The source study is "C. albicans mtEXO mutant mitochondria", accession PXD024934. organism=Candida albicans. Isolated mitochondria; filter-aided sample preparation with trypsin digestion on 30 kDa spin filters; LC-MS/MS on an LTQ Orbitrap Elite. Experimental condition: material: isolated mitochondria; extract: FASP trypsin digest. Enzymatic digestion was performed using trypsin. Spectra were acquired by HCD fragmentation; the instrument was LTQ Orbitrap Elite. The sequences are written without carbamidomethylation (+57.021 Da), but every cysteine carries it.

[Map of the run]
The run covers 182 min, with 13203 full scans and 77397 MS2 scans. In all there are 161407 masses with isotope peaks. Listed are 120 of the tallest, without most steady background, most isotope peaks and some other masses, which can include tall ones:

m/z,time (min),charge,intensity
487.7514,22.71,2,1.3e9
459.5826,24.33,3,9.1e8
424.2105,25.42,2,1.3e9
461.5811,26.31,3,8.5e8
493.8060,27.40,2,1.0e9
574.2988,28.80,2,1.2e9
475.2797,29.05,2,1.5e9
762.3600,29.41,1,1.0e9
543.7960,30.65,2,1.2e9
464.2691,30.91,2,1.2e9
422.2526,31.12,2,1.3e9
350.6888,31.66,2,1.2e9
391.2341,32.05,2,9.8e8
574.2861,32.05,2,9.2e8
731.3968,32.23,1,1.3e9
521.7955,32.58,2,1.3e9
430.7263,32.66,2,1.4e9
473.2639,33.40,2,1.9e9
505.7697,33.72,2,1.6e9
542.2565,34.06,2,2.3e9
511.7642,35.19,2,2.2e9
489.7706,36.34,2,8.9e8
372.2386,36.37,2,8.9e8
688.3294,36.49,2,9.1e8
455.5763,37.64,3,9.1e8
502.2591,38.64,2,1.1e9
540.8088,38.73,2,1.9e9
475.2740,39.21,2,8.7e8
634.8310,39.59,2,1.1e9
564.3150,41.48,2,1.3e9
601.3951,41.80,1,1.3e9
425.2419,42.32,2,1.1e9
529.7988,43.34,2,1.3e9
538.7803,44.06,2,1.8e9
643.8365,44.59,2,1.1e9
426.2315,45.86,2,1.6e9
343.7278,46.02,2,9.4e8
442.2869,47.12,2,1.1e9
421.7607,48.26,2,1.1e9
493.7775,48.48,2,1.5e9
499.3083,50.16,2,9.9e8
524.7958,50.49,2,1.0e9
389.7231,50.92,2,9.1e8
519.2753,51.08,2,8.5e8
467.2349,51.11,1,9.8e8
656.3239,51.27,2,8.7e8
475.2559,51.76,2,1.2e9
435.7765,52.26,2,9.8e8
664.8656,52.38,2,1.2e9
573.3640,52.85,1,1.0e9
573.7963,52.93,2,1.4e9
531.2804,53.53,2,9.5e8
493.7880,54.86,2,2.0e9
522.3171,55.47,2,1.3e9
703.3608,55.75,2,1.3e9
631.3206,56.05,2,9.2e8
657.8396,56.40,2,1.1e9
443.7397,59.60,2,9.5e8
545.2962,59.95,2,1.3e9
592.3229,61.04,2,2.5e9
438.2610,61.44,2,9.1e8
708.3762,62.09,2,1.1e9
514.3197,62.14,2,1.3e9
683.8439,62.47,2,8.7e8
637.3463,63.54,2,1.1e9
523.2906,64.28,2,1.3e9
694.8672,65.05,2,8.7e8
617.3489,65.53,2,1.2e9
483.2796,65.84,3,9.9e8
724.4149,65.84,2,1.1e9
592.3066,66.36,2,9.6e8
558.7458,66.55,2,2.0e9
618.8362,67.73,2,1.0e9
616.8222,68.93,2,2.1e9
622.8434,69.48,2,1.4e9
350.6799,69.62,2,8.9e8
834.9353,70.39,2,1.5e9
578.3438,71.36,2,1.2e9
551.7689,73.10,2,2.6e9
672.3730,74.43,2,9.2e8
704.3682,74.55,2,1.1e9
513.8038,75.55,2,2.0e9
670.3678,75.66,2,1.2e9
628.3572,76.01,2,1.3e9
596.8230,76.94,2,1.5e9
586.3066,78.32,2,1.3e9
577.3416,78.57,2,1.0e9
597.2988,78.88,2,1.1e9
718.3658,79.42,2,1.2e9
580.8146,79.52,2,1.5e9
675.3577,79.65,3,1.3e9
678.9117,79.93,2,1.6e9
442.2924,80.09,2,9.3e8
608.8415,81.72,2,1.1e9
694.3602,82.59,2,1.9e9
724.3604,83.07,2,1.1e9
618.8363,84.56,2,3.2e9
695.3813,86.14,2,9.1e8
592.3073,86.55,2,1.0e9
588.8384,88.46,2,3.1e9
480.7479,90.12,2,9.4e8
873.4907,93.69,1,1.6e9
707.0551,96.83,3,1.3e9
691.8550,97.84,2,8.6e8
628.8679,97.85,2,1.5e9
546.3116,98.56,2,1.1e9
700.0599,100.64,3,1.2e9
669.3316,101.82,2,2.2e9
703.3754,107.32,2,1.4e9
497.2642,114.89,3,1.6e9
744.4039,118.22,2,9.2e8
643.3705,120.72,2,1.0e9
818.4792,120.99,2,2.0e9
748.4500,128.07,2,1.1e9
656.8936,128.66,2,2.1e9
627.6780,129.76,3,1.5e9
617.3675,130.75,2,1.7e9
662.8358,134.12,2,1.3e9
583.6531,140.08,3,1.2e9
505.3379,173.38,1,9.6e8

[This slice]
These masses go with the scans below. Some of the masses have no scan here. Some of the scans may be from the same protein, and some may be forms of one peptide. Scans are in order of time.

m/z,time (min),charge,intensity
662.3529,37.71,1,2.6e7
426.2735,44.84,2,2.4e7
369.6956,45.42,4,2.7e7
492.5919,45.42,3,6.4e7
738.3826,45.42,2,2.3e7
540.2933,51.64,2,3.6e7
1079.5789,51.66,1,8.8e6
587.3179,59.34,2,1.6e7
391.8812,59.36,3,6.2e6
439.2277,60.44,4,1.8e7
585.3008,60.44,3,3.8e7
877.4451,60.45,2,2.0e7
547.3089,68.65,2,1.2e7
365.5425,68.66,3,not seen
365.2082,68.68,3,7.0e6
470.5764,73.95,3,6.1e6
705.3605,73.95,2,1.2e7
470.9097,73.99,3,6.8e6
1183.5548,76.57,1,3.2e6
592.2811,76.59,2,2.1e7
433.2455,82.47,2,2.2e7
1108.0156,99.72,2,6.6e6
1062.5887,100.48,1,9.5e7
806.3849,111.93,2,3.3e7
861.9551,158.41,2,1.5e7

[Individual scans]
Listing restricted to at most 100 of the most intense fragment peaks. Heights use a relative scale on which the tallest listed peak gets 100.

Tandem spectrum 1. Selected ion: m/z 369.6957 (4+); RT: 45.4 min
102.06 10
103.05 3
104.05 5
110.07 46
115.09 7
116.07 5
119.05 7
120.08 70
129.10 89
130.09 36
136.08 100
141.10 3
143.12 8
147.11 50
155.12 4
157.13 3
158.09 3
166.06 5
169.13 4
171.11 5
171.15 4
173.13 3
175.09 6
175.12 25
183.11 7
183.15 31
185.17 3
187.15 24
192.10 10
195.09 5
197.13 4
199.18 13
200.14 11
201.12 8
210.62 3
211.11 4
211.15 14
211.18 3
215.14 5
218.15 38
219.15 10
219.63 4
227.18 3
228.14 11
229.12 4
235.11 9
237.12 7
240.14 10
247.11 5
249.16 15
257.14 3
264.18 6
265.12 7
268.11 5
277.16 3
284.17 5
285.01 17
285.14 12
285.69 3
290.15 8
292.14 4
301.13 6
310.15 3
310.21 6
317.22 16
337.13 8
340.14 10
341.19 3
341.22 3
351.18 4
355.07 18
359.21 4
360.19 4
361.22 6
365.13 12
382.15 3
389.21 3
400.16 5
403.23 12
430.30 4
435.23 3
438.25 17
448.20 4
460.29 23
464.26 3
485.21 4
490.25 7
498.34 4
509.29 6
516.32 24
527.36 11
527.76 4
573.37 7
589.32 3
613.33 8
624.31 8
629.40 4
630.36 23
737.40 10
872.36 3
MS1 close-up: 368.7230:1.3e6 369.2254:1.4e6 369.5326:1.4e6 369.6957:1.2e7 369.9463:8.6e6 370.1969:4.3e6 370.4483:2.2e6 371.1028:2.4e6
Interpretation: DFHYEEKPIVAK
Confidence in the match: almost certain
Fragment ions: Imm-E (102.06) | Imm-H (110.07) | Imm-F (120.08) | y1-H2O (129.10) | y1-NH3 (130.09) | Imm-Y (136.08) | y1 (147.11) | y2-H2O (200.14) | y2-NH3 (201.12) | y2 (218.15) | a2 (235.11) | y5^2+ (264.18) | internal PIV (310.21) | y3 (317.22) | b3-H2O (382.15) | b3 (400.16) | y4 (430.30) | internal FHY (448.20) | y5 (527.36)

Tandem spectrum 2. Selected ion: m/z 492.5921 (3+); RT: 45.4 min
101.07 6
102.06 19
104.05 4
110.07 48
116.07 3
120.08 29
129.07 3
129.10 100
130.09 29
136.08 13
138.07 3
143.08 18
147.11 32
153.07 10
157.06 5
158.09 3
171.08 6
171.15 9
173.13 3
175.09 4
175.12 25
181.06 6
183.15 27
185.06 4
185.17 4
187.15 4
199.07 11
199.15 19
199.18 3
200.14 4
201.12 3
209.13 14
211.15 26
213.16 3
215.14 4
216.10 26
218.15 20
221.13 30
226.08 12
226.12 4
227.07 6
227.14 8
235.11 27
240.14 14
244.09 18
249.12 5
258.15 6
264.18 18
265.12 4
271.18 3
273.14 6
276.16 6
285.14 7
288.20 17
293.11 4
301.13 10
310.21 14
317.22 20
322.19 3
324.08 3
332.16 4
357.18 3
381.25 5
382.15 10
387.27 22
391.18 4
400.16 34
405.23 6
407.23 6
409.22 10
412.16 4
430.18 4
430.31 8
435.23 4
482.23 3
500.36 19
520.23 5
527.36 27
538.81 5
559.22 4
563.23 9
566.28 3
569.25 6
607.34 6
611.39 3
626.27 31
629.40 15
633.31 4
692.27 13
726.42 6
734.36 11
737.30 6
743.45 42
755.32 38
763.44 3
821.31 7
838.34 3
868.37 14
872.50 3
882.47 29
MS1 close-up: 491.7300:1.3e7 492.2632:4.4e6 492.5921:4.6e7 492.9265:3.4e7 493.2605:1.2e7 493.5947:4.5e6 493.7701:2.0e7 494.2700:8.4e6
Same neutral mass as scan 1, at another charge and at about the same time. Shared peaks include scan 1's b3, y1, y2, y3, y4, y5 and y5^2+.
Interpretation: DFHYEEKPIVAK
Confidence in the match: almost certain
Fragment ions: Imm-E (102.06) | Imm-H (110.07) | Imm-F (120.08) | y1-H2O (129.10) | y1-NH3 (130.09) | Imm-Y (136.08) | y1 (147.11) | y2-H2O (200.14) | y2-NH3 (201.12) | y2 (218.15) | a2 (235.11) | y5^2+ (264.18) | internal PIV (310.21) | y3 (317.22) | internal PIVA (381.25) | b3-H2O (382.15) | b3 (400.16) | y10^3+ (405.23) | internal HYE-H2O (412.16) | internal HYE (430.18) | y4 (430.31) | y5 (527.36) | y9^2+ (538.81) | internal HYEE (559.22) | b4 (563.23) | y10^2+ (607.34) | b5 (692.27) | b6 (821.31)
Likely interfering peptide: TFTIEDEK, 2+, precursor 491.75. Ions: b2 (249.12) | y2 (276.16) | y3 (391.18) | y4 (520.23) | y5 (633.31) | y6 (734.36)

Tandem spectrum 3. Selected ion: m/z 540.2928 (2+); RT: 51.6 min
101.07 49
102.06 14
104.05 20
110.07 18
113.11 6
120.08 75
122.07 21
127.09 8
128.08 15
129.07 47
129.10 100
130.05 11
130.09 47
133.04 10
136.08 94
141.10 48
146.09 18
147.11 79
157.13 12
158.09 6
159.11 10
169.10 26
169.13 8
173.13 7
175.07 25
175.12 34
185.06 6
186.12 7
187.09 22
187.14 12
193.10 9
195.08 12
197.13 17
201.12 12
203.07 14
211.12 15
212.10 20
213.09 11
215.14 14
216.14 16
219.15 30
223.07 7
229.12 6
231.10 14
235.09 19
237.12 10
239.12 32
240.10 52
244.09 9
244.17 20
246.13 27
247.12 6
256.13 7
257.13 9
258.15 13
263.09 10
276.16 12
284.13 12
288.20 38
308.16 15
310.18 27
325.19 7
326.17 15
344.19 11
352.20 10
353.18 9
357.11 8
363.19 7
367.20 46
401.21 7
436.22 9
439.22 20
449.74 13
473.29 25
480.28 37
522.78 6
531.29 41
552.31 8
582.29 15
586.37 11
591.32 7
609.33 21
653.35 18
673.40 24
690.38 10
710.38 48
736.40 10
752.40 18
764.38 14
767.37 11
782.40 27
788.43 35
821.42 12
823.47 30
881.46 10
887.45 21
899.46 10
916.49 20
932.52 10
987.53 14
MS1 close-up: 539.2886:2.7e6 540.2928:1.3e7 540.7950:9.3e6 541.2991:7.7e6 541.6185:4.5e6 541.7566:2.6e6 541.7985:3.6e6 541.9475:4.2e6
Interpretation: QQLTELGYK
Confidence in the match: almost certain
Fragment ions: a1 (101.07) | Imm-E (102.06) | y1-H2O (129.10) | y1-NH3 (130.09) | Imm-Y (136.08) | y1 (147.11) | b2-H2O (239.12) | b2-NH3 (240.10) | b2 (257.13) | y2 (310.18) | b3-H2O (352.20) | b3-NH3 (353.18) | y3 (367.20) | internal TELG (401.21) | y4 (480.28) | precursor-H2O^2+ (531.29) | b5-H2O (582.29) | y5-H2O (591.32) | y5 (609.33) | y6 (710.38) | b7-H2O (752.40) | y7 (823.47)

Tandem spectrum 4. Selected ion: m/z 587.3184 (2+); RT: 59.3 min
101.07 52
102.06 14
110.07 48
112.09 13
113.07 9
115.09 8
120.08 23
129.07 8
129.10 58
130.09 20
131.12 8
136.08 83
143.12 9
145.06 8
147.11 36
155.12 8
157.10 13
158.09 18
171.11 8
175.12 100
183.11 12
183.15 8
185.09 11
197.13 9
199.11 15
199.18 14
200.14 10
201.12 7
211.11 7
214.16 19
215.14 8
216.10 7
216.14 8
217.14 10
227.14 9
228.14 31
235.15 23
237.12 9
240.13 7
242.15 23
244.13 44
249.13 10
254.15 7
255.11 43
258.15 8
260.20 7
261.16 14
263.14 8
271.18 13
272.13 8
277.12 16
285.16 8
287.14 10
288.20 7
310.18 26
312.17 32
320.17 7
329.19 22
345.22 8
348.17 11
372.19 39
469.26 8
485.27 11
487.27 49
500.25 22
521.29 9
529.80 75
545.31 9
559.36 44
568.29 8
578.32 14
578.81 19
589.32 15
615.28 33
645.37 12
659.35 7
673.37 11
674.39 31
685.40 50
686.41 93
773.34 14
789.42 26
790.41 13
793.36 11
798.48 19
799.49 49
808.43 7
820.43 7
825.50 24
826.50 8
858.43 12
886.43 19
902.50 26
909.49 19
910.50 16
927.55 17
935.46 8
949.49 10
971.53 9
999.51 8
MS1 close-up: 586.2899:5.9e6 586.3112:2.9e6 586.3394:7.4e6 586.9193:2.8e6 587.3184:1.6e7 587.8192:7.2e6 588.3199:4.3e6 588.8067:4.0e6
Interpretation: DRLDDASLLR
Confidence in the match: almost certain
Fragment ions: Imm-R-NH3 (112.09) | y1-NH3 (158.09) | y1 (175.12) | b2-NH3 (255.11) | y2-NH3 (271.18) | b2 (272.13) | y2 (288.20) | b4 (500.25) | y9-NH3^2+ (521.29) | y9^2+ (529.80) | y5 (559.36) | precursor-H2O^2+ (578.32) | precursor-NH3^2+ (578.81) | b5 (615.28) | y6 (674.39) | b7 (773.34) | y7 (789.42) | a8 (858.43) | b8 (886.43) | y8 (902.50) | b9 (999.51)

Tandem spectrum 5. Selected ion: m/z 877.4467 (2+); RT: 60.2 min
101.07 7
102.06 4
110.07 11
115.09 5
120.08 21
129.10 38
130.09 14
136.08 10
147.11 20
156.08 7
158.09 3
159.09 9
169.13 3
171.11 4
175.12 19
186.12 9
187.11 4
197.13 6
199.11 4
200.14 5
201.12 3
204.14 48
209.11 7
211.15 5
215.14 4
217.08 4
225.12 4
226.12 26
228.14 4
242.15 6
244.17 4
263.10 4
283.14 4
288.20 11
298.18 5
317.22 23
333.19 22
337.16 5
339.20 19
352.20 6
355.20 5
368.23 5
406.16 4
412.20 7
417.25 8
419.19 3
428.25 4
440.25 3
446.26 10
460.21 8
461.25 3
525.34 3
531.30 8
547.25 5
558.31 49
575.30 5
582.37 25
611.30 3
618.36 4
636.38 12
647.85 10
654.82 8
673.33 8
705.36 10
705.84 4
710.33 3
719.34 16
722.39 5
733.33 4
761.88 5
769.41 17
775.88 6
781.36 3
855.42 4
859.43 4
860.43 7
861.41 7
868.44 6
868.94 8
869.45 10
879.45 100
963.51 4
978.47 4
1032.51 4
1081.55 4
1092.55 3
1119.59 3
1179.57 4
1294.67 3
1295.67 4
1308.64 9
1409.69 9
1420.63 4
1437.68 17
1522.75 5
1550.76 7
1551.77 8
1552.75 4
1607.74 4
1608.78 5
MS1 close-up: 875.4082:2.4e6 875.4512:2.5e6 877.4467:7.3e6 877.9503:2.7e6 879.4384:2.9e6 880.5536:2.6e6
Interpretation: TDKDGRPVYFEELGK
Confidence in the match: almost certain
Fragment ions: Imm-E (102.06) | Imm-F (120.08) | y1-H2O (129.10) | y1-NH3 (130.09) | Imm-Y (136.08) | y1 (147.11) | y2-H2O (186.12) | y2-NH3 (187.11) | y2 (204.14) | b2 (217.08) | y3 (317.22) | internal FEE (406.16) | y4-H2O (428.25) | y4 (446.26) | b4 (460.21) | y5 (575.30) | y11^2+ (647.85) | b11^2+ (654.82) | b6 (673.33) | y12^2+ (705.36) | b12-H2O^2+ (710.33) | b12^2+ (719.34) | y6 (722.39) | y13^2+ (769.41) | b13^2+ (775.88) | precursor-H2O^2+ (868.44) | precursor-NH3^2+ (868.94) | b8 (869.45) | b9 (1032.51) | y9 (1081.55) | b10 (1179.57) | y11 (1294.67) | y11 isotope (1295.67) | b11 (1308.64) | y12 (1409.69) | b12-NH3 (1420.63) | b12 (1437.68) | b13 (1550.76) | b13 isotope (1551.77)

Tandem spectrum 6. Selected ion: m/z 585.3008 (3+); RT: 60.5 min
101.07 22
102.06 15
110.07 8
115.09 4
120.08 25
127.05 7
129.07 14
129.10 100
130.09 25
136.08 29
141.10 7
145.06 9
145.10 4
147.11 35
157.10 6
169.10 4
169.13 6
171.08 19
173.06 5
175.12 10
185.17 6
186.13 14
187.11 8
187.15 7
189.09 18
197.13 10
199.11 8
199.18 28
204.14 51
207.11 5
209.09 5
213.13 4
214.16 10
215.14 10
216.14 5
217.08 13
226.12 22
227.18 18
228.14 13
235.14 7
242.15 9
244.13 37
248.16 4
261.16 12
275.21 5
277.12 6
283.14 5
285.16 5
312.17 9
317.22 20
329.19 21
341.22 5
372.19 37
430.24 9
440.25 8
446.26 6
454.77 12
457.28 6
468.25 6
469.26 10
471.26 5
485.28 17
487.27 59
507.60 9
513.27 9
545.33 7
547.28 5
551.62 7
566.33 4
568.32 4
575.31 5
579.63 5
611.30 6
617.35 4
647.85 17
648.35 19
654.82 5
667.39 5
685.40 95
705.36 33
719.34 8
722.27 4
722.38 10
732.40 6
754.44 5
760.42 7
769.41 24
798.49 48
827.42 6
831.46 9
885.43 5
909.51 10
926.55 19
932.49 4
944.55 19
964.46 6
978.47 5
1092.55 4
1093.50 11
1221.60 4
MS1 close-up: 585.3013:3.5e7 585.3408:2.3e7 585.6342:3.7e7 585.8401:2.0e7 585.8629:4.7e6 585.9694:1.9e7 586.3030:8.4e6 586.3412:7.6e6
The same neutral mass as scan 5, at another charge and at about the same time. Shared peaks include scan 5's y2, y3, y4, y5, y6, y11^2+, y12^2+ and y13^2+.
Interpretation: TDKDGRPVYFEELGK
Confidence in the match: almost certain
Fragment ions: Imm-E (102.06) | Imm-F (120.08) | y1-H2O (129.10) | y1-NH3 (130.09) | Imm-Y (136.08) | y1 (147.11) | y2-H2O (186.13) | y2-NH3 (187.11) | a2 (189.09) | y2 (204.14) | b2 (217.08) | y3 (317.22) | y4 (446.26) | y13^3+ (513.27) | y14^3+ (551.62) | y5 (575.31) | y11^2+ (647.85) | y11^2+ isotope (648.35) | b11^2+ (654.82) | y12^2+ (705.36) | b12^2+ (719.34) | y6 (722.38) | y13^2+ (769.41) | y7 (885.43)
Likely interfering peptide: SGVQIVVGTPGR, 2+, precursor 585.34. Ions: b2 (145.06) | y1 (175.12) | b3 (244.13) | y3 (329.19) | b4 (372.19) | y4 (430.24) | b5 (485.28) | y5 (487.27) | y7 (685.40) | y8 (798.49) | y9 (926.55)

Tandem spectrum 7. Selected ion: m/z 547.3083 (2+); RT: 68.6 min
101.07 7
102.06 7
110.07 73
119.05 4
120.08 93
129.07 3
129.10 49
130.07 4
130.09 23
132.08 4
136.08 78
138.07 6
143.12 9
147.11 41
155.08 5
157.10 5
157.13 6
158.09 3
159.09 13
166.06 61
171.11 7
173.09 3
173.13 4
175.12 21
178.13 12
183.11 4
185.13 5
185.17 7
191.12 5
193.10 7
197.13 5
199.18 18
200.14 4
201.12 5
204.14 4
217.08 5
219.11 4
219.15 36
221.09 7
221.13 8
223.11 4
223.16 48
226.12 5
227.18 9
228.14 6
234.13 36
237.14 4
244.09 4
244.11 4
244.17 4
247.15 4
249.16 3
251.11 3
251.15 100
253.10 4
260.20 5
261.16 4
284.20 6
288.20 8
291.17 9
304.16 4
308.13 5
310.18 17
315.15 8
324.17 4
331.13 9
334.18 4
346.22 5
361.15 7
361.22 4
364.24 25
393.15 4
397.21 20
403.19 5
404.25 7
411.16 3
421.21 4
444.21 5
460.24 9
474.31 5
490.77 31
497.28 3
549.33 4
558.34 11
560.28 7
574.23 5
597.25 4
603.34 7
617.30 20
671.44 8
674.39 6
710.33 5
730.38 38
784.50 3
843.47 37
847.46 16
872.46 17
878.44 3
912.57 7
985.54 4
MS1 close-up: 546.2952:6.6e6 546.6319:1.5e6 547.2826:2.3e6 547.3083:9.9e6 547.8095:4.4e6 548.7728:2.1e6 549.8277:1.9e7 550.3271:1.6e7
Interpretation: IHILGYSYK
Confidence in the match: almost certain
Fragment ions: Imm-H (110.07) | y1-H2O (129.10) | y1-NH3 (130.09) | Imm-Y (136.08) | internal LG-CO (143.12) | y1 (147.11) | internal LG (171.11) | internal GY-CO (193.10) | internal IL-CO (199.18) | internal GY (221.09) | internal YS-CO (223.11) | a2 (223.16) | internal IL (227.18) | internal YS (251.11) | b2 (251.15) | internal ILG (284.20) | internal GYS (308.13) | y2 (310.18) | b3-H2O (346.22) | b3 (364.24) | y3 (397.21) | internal LGYS (421.21) | y8^2+ (490.77) | y4 (560.28) | y5 (617.30) | y6 (730.38) | y7 (843.47)
Likely interfering peptide: FVSENILSGK, 2+, precursor 547.30. Ions: y2 (204.14) | b2 (247.15) | y3 (291.17) | b3 (334.18) | y4 (404.25) | y8 (847.46)

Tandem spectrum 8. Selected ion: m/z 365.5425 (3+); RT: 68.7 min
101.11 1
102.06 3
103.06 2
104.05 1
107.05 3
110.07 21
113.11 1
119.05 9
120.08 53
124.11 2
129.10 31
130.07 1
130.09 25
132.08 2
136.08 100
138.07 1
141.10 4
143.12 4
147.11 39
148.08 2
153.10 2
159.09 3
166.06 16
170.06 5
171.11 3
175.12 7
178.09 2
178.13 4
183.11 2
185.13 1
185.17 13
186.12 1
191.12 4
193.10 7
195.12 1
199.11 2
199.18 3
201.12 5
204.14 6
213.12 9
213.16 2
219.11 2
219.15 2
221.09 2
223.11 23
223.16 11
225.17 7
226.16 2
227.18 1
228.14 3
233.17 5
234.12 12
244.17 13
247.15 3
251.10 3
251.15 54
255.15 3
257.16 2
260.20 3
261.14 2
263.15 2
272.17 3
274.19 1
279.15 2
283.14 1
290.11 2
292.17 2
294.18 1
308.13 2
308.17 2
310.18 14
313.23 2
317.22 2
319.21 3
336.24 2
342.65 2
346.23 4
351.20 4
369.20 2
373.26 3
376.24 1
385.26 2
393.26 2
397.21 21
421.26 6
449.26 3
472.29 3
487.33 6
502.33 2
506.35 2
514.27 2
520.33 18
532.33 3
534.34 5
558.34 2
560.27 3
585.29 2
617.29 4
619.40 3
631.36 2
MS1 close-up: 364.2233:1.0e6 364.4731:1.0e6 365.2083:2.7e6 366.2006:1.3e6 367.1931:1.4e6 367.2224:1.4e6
Interpretation: IHILGYSYK as its M+1 isotope
Confidence in the match: almost certain
Fragment ions: Imm-K (101.11) | Imm-H (110.07) | y1-H2O (129.10) | y1-NH3 (130.09) | Imm-Y (136.08) | internal LG-CO (143.12) | y1 (147.11) | internal LG (171.11) | internal GY-CO (193.10) | y3^2+ (199.11) | internal IL-CO (199.18) | internal GY (221.09) | internal YS-CO (223.11) | a2 (223.16) | internal IL (227.18) | internal YS (251.10) | b2 (251.15) | internal GYS-H2O (290.11) | y2-H2O (292.17) | internal GYS (308.13) | y2 (310.18) | a3 (336.24) | b3-H2O (346.23) | y3 (397.21) | internal HILG (421.26) | b5 (534.34) | y4 (560.27) | y5 (617.29)

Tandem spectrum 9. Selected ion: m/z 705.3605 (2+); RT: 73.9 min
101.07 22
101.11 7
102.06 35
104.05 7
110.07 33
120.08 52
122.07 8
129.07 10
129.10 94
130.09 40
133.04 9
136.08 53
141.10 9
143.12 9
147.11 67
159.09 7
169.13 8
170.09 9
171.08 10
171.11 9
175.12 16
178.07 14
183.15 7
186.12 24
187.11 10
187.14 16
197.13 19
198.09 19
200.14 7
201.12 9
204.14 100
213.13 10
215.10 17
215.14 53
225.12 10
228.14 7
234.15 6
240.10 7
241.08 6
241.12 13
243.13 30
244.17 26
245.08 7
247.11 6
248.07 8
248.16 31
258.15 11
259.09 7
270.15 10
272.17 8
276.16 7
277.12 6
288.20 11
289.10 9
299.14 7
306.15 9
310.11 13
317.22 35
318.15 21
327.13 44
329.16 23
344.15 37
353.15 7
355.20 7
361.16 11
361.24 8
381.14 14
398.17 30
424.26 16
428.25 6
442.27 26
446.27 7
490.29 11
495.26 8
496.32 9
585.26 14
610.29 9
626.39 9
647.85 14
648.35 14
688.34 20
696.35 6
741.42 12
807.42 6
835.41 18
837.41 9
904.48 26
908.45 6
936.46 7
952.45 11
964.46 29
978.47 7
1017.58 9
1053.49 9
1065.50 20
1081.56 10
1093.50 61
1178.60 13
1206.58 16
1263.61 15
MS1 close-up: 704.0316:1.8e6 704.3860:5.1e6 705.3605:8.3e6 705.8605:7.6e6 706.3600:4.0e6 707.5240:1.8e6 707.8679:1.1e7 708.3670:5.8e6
Compared with scan 5, the neutral mass is about 344.17 Da lighter. The peaks in common include scan 5's y1, y2, y3, y4, y9 and y11^2+. Moved by the same mass: that scan's b6 to 329.16 (b3 here), b9 to 688.34 (b6 here), b10 to 835.41 (b7 here), b11 to 964.46 (b8 here), b12 to 1093.50 (b9 here).
Interpretation: DGRPVYFEELGK
Confidence in the match: almost certain
Fragment ions: Imm-K (101.11) | Imm-E (102.06) | Imm-F (120.08) | y1-H2O (129.10) | y1-NH3 (130.09) | Imm-Y (136.08) | y1 (147.11) | y2-H2O (186.12) | y2-NH3 (187.11) | y2 (204.14) | y3 (317.22) | b3 (329.16) | y4-H2O (428.25) | y4 (446.27) | y11^2+ (647.85) | y11^2+ isotope (648.35) | b6 (688.34) | precursor-H2O^2+ (696.35) | a7 (807.42) | b7 (835.41) | a8 (936.46) | b8 (964.46) | a9 (1065.50) | y9 (1081.56) | b9 (1093.50) | a10 (1178.60) | b10 (1206.58) | b11 (1263.61)

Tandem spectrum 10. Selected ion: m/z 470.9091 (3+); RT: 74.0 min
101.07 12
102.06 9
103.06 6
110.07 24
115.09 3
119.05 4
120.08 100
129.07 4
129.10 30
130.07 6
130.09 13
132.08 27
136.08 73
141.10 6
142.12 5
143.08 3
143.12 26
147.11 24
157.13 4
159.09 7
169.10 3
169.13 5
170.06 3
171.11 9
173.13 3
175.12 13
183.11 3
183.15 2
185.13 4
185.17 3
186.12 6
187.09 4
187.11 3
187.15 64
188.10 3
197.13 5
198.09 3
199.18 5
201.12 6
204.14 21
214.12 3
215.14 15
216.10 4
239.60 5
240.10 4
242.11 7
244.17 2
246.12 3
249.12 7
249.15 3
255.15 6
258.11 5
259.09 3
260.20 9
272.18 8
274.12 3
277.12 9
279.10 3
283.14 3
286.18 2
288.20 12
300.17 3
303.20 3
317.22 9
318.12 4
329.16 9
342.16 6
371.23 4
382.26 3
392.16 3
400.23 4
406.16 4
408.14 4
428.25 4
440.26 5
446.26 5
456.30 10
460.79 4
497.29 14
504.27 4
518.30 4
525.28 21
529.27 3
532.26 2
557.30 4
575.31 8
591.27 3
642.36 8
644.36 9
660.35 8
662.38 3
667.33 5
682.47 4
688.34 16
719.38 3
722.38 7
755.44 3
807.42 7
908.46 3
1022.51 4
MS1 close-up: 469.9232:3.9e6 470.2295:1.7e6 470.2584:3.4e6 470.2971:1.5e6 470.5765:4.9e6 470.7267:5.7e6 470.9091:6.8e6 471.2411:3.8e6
Interpretation: DGRPVYFEELGK as its M+1 isotope
Confidence in the match: almost certain
Fragment ions: Imm-E (102.06) | Imm-F (120.08) | y1-H2O (129.10) | y1-NH3 (130.09) | Imm-Y (136.08) | y1 (147.11) | y2-H2O (186.12) | y2-NH3 (187.11) | y2 (204.14) | y3 (317.22) | b3 (329.16) | internal FEE (406.16) | y4-H2O (428.25) | y4 (446.26) | a5 (497.29) | b5 (525.28) | y5-H2O (557.30) | y5 (575.31) | a6 (660.35) | b6 (688.34) | y6 (722.38)

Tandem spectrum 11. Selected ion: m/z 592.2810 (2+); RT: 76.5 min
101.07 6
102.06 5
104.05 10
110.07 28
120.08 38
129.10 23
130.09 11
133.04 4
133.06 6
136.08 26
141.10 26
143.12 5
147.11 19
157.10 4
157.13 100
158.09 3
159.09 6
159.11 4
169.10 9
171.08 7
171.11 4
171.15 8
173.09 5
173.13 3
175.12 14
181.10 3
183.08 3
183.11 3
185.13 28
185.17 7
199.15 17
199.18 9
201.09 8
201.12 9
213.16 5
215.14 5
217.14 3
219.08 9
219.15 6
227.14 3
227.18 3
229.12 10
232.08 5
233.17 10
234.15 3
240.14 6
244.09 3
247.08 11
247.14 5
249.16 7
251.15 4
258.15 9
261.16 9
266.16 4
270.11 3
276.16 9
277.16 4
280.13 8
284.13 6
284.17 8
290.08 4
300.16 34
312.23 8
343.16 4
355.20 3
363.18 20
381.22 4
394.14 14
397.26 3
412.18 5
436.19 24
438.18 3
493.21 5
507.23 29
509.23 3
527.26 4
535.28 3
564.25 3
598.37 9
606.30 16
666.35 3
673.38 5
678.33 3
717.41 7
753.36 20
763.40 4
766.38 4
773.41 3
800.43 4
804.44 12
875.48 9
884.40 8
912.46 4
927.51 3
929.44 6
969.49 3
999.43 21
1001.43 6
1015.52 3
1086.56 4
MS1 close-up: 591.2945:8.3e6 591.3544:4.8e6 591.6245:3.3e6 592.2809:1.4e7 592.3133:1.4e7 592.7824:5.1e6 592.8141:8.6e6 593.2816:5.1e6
Interpretation: AIDMFVACEK
Confidence in the match: almost certain
Fragment ions: Imm-E (102.06) | Imm-M (104.05) | Imm-F (120.08) | y1-H2O (129.10) | y1-NH3 (130.09) | Imm-C(cam) (133.04) | y1 (147.11) | a2 (157.13) | b2 (185.13) | y2-H2O (258.15) | y2 (276.16) | b3 (300.16) | internal DMF (394.14) | y3 (436.19) | internal DMFV (493.21) | y4 (507.23) | y5 (606.30) | y6 (753.36) | y7 (884.40) | y8 (999.43)

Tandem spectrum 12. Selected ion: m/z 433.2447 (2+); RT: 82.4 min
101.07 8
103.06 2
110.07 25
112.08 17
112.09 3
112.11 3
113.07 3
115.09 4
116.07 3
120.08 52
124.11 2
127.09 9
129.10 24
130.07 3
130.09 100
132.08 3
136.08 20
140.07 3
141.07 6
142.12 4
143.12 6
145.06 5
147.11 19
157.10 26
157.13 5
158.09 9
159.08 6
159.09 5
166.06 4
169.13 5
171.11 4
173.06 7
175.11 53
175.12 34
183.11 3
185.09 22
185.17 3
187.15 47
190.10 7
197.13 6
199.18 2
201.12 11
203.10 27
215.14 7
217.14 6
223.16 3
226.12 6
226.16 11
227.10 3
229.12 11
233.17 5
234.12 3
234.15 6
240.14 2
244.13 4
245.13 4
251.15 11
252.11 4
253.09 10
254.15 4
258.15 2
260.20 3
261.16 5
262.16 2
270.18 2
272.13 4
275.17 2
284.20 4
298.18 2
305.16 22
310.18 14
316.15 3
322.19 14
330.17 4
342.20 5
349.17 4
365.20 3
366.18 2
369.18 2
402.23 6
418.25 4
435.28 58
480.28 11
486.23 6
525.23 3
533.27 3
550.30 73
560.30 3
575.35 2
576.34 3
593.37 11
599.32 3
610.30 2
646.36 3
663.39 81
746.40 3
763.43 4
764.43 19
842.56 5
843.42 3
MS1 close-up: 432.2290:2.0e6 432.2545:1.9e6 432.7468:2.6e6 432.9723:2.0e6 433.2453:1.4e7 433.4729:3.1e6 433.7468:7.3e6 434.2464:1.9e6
Interpretation: TTLDIFR
Confidence in the match: almost certain
Fragment ions: Imm-R-NH3 (112.09) | Imm-F (120.08) | y1-NH3 (158.09) | a2 (175.11) | y1 (175.12) | b2-H2O (185.09) | internal TL-CO (187.15) | internal TL-H2O (197.13) | internal LD-CO (201.12) | b2 (203.10) | internal TL (215.14) | internal LD (229.12) | internal IF-CO (233.17) | internal IF (261.16) | b3-H2O (298.18) | y2-NH3 (305.16) | y2 (322.19) | internal TLD (330.17) | internal LDI (342.20) | y3-NH3 (418.25) | y3 (435.28) | y4-NH3 (533.27) | y4 (550.30) | y5-NH3 (646.36) | y5 (663.39) | y6 (764.43)

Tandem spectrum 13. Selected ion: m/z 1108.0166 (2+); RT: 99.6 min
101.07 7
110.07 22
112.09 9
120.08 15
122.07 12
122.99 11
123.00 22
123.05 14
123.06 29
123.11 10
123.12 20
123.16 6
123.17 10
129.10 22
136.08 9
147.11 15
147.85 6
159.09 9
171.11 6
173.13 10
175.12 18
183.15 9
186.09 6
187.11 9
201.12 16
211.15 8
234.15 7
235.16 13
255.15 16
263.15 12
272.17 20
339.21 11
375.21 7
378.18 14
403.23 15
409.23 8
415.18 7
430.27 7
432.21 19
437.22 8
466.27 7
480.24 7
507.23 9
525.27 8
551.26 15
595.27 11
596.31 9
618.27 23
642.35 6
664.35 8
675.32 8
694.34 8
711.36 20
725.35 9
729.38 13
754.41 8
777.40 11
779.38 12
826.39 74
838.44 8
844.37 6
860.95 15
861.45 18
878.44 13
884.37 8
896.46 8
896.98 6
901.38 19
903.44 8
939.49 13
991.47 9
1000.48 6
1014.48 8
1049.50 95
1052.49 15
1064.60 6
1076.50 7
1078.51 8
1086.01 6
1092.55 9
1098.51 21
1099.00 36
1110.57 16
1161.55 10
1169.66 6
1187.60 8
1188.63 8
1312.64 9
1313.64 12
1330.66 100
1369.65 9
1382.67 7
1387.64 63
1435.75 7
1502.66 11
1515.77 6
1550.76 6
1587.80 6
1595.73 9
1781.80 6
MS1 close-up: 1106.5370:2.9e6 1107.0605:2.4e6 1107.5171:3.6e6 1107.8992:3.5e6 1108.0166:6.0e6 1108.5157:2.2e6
Interpretation: DVGPWRDPEFIGPEGECPR as its M+2 isotope
Confidence in the match: almost certain
Fragment ions: Imm-R-NH3 (112.09) | Imm-F (120.08) | Imm-W (159.09) | y1 (175.12) | a2 (187.11) | y2-NH3 (255.15) | y2 (272.17) | y3-NH3 (415.18) | y3 (432.21) | y5 (618.27) | b6-NH3 (694.34) | b6 (711.36) | b13-NH3^2+ (725.35) | b7 (826.39) | y7 (844.37) | y8-NH3 (884.37) | y8 (901.38) | y17-NH3^2+ (991.47) | y9 (1014.48) | y18^2+ (1049.50) | b9 (1052.49) | precursor-NH3^2+ (1098.51) | y10 (1161.55) | b11 (1312.64) | b11 isotope (1313.64) | b12 (1369.65) | y12 (1387.64) | y13 (1502.66) | b14 (1595.73) | b16 (1781.80)

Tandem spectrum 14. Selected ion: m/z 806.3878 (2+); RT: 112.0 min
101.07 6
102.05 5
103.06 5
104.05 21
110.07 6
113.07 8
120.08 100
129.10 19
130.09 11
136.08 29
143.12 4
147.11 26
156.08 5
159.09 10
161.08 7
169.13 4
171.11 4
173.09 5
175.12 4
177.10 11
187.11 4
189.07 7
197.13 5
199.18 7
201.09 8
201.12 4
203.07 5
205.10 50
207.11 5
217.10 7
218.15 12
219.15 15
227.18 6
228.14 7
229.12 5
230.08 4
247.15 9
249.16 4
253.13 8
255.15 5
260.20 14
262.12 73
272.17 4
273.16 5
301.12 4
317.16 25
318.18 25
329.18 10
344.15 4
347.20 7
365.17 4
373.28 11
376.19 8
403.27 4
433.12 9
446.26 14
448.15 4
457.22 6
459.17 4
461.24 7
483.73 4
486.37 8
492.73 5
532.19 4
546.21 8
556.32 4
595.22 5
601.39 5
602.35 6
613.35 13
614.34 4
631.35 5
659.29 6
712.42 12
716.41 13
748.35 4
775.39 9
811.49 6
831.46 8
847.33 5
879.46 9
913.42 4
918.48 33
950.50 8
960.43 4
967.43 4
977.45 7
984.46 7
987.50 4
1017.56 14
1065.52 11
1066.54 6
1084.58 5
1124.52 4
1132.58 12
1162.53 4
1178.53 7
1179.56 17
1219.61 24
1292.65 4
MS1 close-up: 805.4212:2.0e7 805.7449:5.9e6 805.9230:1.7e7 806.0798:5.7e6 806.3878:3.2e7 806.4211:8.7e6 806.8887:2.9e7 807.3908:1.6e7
Interpretation: FGGMSDVSDDDLLLK
Confidence in the match: almost certain
Fragment ions: Imm-M (104.05) | Imm-F (120.08) | y1-H2O (129.10) | y1-NH3 (130.09) | y1 (147.11) | internal GM-CO (161.08) | a2 (177.10) | internal VS (187.11) | internal GM (189.07) | internal LL-CO (199.18) | internal DL-CO (201.12) | internal SD (203.07) | b2 (205.10) | internal LL (227.18) | internal DL (229.12) | y2 (260.20) | b3 (262.12) | internal DDL (344.15) | y3 (373.28) | internal SDDD (433.12) | internal DDDL (459.17) | y4 (486.37) | b6 (595.22) | y5 (601.39) | y7 (831.46) | y8 (918.48) | y9 (1017.56) | y10 (1132.58) | y11 (1219.61)
Likely interfering peptide: FGLLNDAYNGVVEAK, 2+, precursor 805.42. Ions: y2 (218.15) | b3 (318.18) | y3 (347.20) | y4 (446.26) | y6 (602.35) | y8 (879.46) | y9 (950.50) | y10 (1065.52) | y11 (1179.56)

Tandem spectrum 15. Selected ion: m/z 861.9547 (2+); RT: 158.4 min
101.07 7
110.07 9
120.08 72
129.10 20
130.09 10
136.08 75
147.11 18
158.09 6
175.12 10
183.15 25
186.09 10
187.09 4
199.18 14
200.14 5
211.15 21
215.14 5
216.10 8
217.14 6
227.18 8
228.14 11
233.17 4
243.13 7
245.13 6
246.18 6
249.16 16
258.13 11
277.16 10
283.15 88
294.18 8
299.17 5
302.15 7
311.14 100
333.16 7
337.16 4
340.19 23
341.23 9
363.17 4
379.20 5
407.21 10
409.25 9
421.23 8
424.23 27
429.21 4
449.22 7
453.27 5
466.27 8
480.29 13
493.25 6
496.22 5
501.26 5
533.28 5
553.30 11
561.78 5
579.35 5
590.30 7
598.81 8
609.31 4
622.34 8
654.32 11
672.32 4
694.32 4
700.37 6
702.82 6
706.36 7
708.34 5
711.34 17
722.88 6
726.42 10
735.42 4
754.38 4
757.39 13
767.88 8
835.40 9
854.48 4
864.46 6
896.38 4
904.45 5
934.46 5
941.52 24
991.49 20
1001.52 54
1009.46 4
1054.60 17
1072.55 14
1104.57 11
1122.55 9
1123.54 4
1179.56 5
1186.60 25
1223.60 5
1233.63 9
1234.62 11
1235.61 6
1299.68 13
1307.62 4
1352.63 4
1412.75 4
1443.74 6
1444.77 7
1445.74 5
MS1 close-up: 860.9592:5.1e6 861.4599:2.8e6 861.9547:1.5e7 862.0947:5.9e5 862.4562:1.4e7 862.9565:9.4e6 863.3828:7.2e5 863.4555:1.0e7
Interpretation: FYLINAPFGFSTAFK
Confidence in the match: almost certain
Fragment ions: Imm-F (120.08) | y1-H2O (129.10) | y1-NH3 (130.09) | Imm-Y (136.08) | y1 (147.11) | internal NA-CO (158.09) | internal NA (186.09) | internal LI-CO (199.18) | internal IN-CO (200.14) | internal PF-CO (217.14) | internal LI (227.18) | internal IN (228.14) | internal PF (245.13) | y2-NH3 (277.16) | a2 (283.15) | y2 (294.18) | internal INA (299.17) | internal PFG (302.15) | b2 (311.14) | y7^2+ (379.20) | b3 (424.23) | internal PFGF (449.22) | y4 (466.27) | y9^2+ (501.26) | y5 (553.30) | y6 (700.37) | y7 (757.39) | y8 (904.45) | y9 (1001.52) | y10 (1072.55) | y11 (1186.60) | y12 (1299.68) | y13 (1412.75)
Likely interfering peptide: YLPLELGVEAIDTMR, 2+, precursor 860.46. Ions: y1 (175.12) | y3 (407.21) | y7 (835.40) | y9 (991.49) | y10 (1104.57) | y11 (1233.63)

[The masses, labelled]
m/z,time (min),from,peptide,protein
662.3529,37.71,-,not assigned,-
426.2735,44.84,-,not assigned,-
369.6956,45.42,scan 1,DFHYEEKPIVAK,SEC14
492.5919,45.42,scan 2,DFHYEEKPIVAK,SEC14
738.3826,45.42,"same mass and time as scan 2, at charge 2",DFHYEEKPIVAK,SEC14
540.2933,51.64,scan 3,QQLTELGYK,SEC14
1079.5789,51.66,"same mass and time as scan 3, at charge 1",QQLTELGYK,SEC14
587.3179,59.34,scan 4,DRLDDASLLR,SEC14
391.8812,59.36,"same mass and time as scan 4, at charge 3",DRLDDASLLR,SEC14
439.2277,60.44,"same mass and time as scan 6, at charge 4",TDKDGRPVYFEELGK,SEC14
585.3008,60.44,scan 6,TDKDGRPVYFEELGK,SEC14
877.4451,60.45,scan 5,TDKDGRPVYFEELGK,SEC14
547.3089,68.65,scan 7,IHILGYSYK,SEC14
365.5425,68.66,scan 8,IHILGYSYK as its M+1 isotope,SEC14
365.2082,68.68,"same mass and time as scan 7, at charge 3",IHILGYSYK,SEC14
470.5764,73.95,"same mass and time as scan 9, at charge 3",DGRPVYFEELGK,SEC14
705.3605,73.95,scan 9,DGRPVYFEELGK,SEC14
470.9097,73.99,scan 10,DGRPVYFEELGK as its M+1 isotope,SEC14
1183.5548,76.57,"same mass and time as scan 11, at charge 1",AIDMFVACEK,SEC14
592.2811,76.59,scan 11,AIDMFVACEK,SEC14
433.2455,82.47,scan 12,TTLDIFR,SEC14
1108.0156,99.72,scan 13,DVGPWRDPEFIGPEGECPR as its M+2 isotope,SEC14
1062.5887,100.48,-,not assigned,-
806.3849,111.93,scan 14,FGGMSDVSDDDLLLK,SEC14
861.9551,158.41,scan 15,FYLINAPFGFSTAFK,SEC14

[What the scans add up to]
- Scans 1, 2, 3, 4, 5, 6, 7, 8, 9, 10, 11, 12, 13, 14 and 15: 11 peptides of SEC14 cytosolic factor (SEC14, P46250). These scans cover residues 35-60, 72-81, 94-105, 114-128, 212-226, 240-248 and 264-297 of its 301 residues.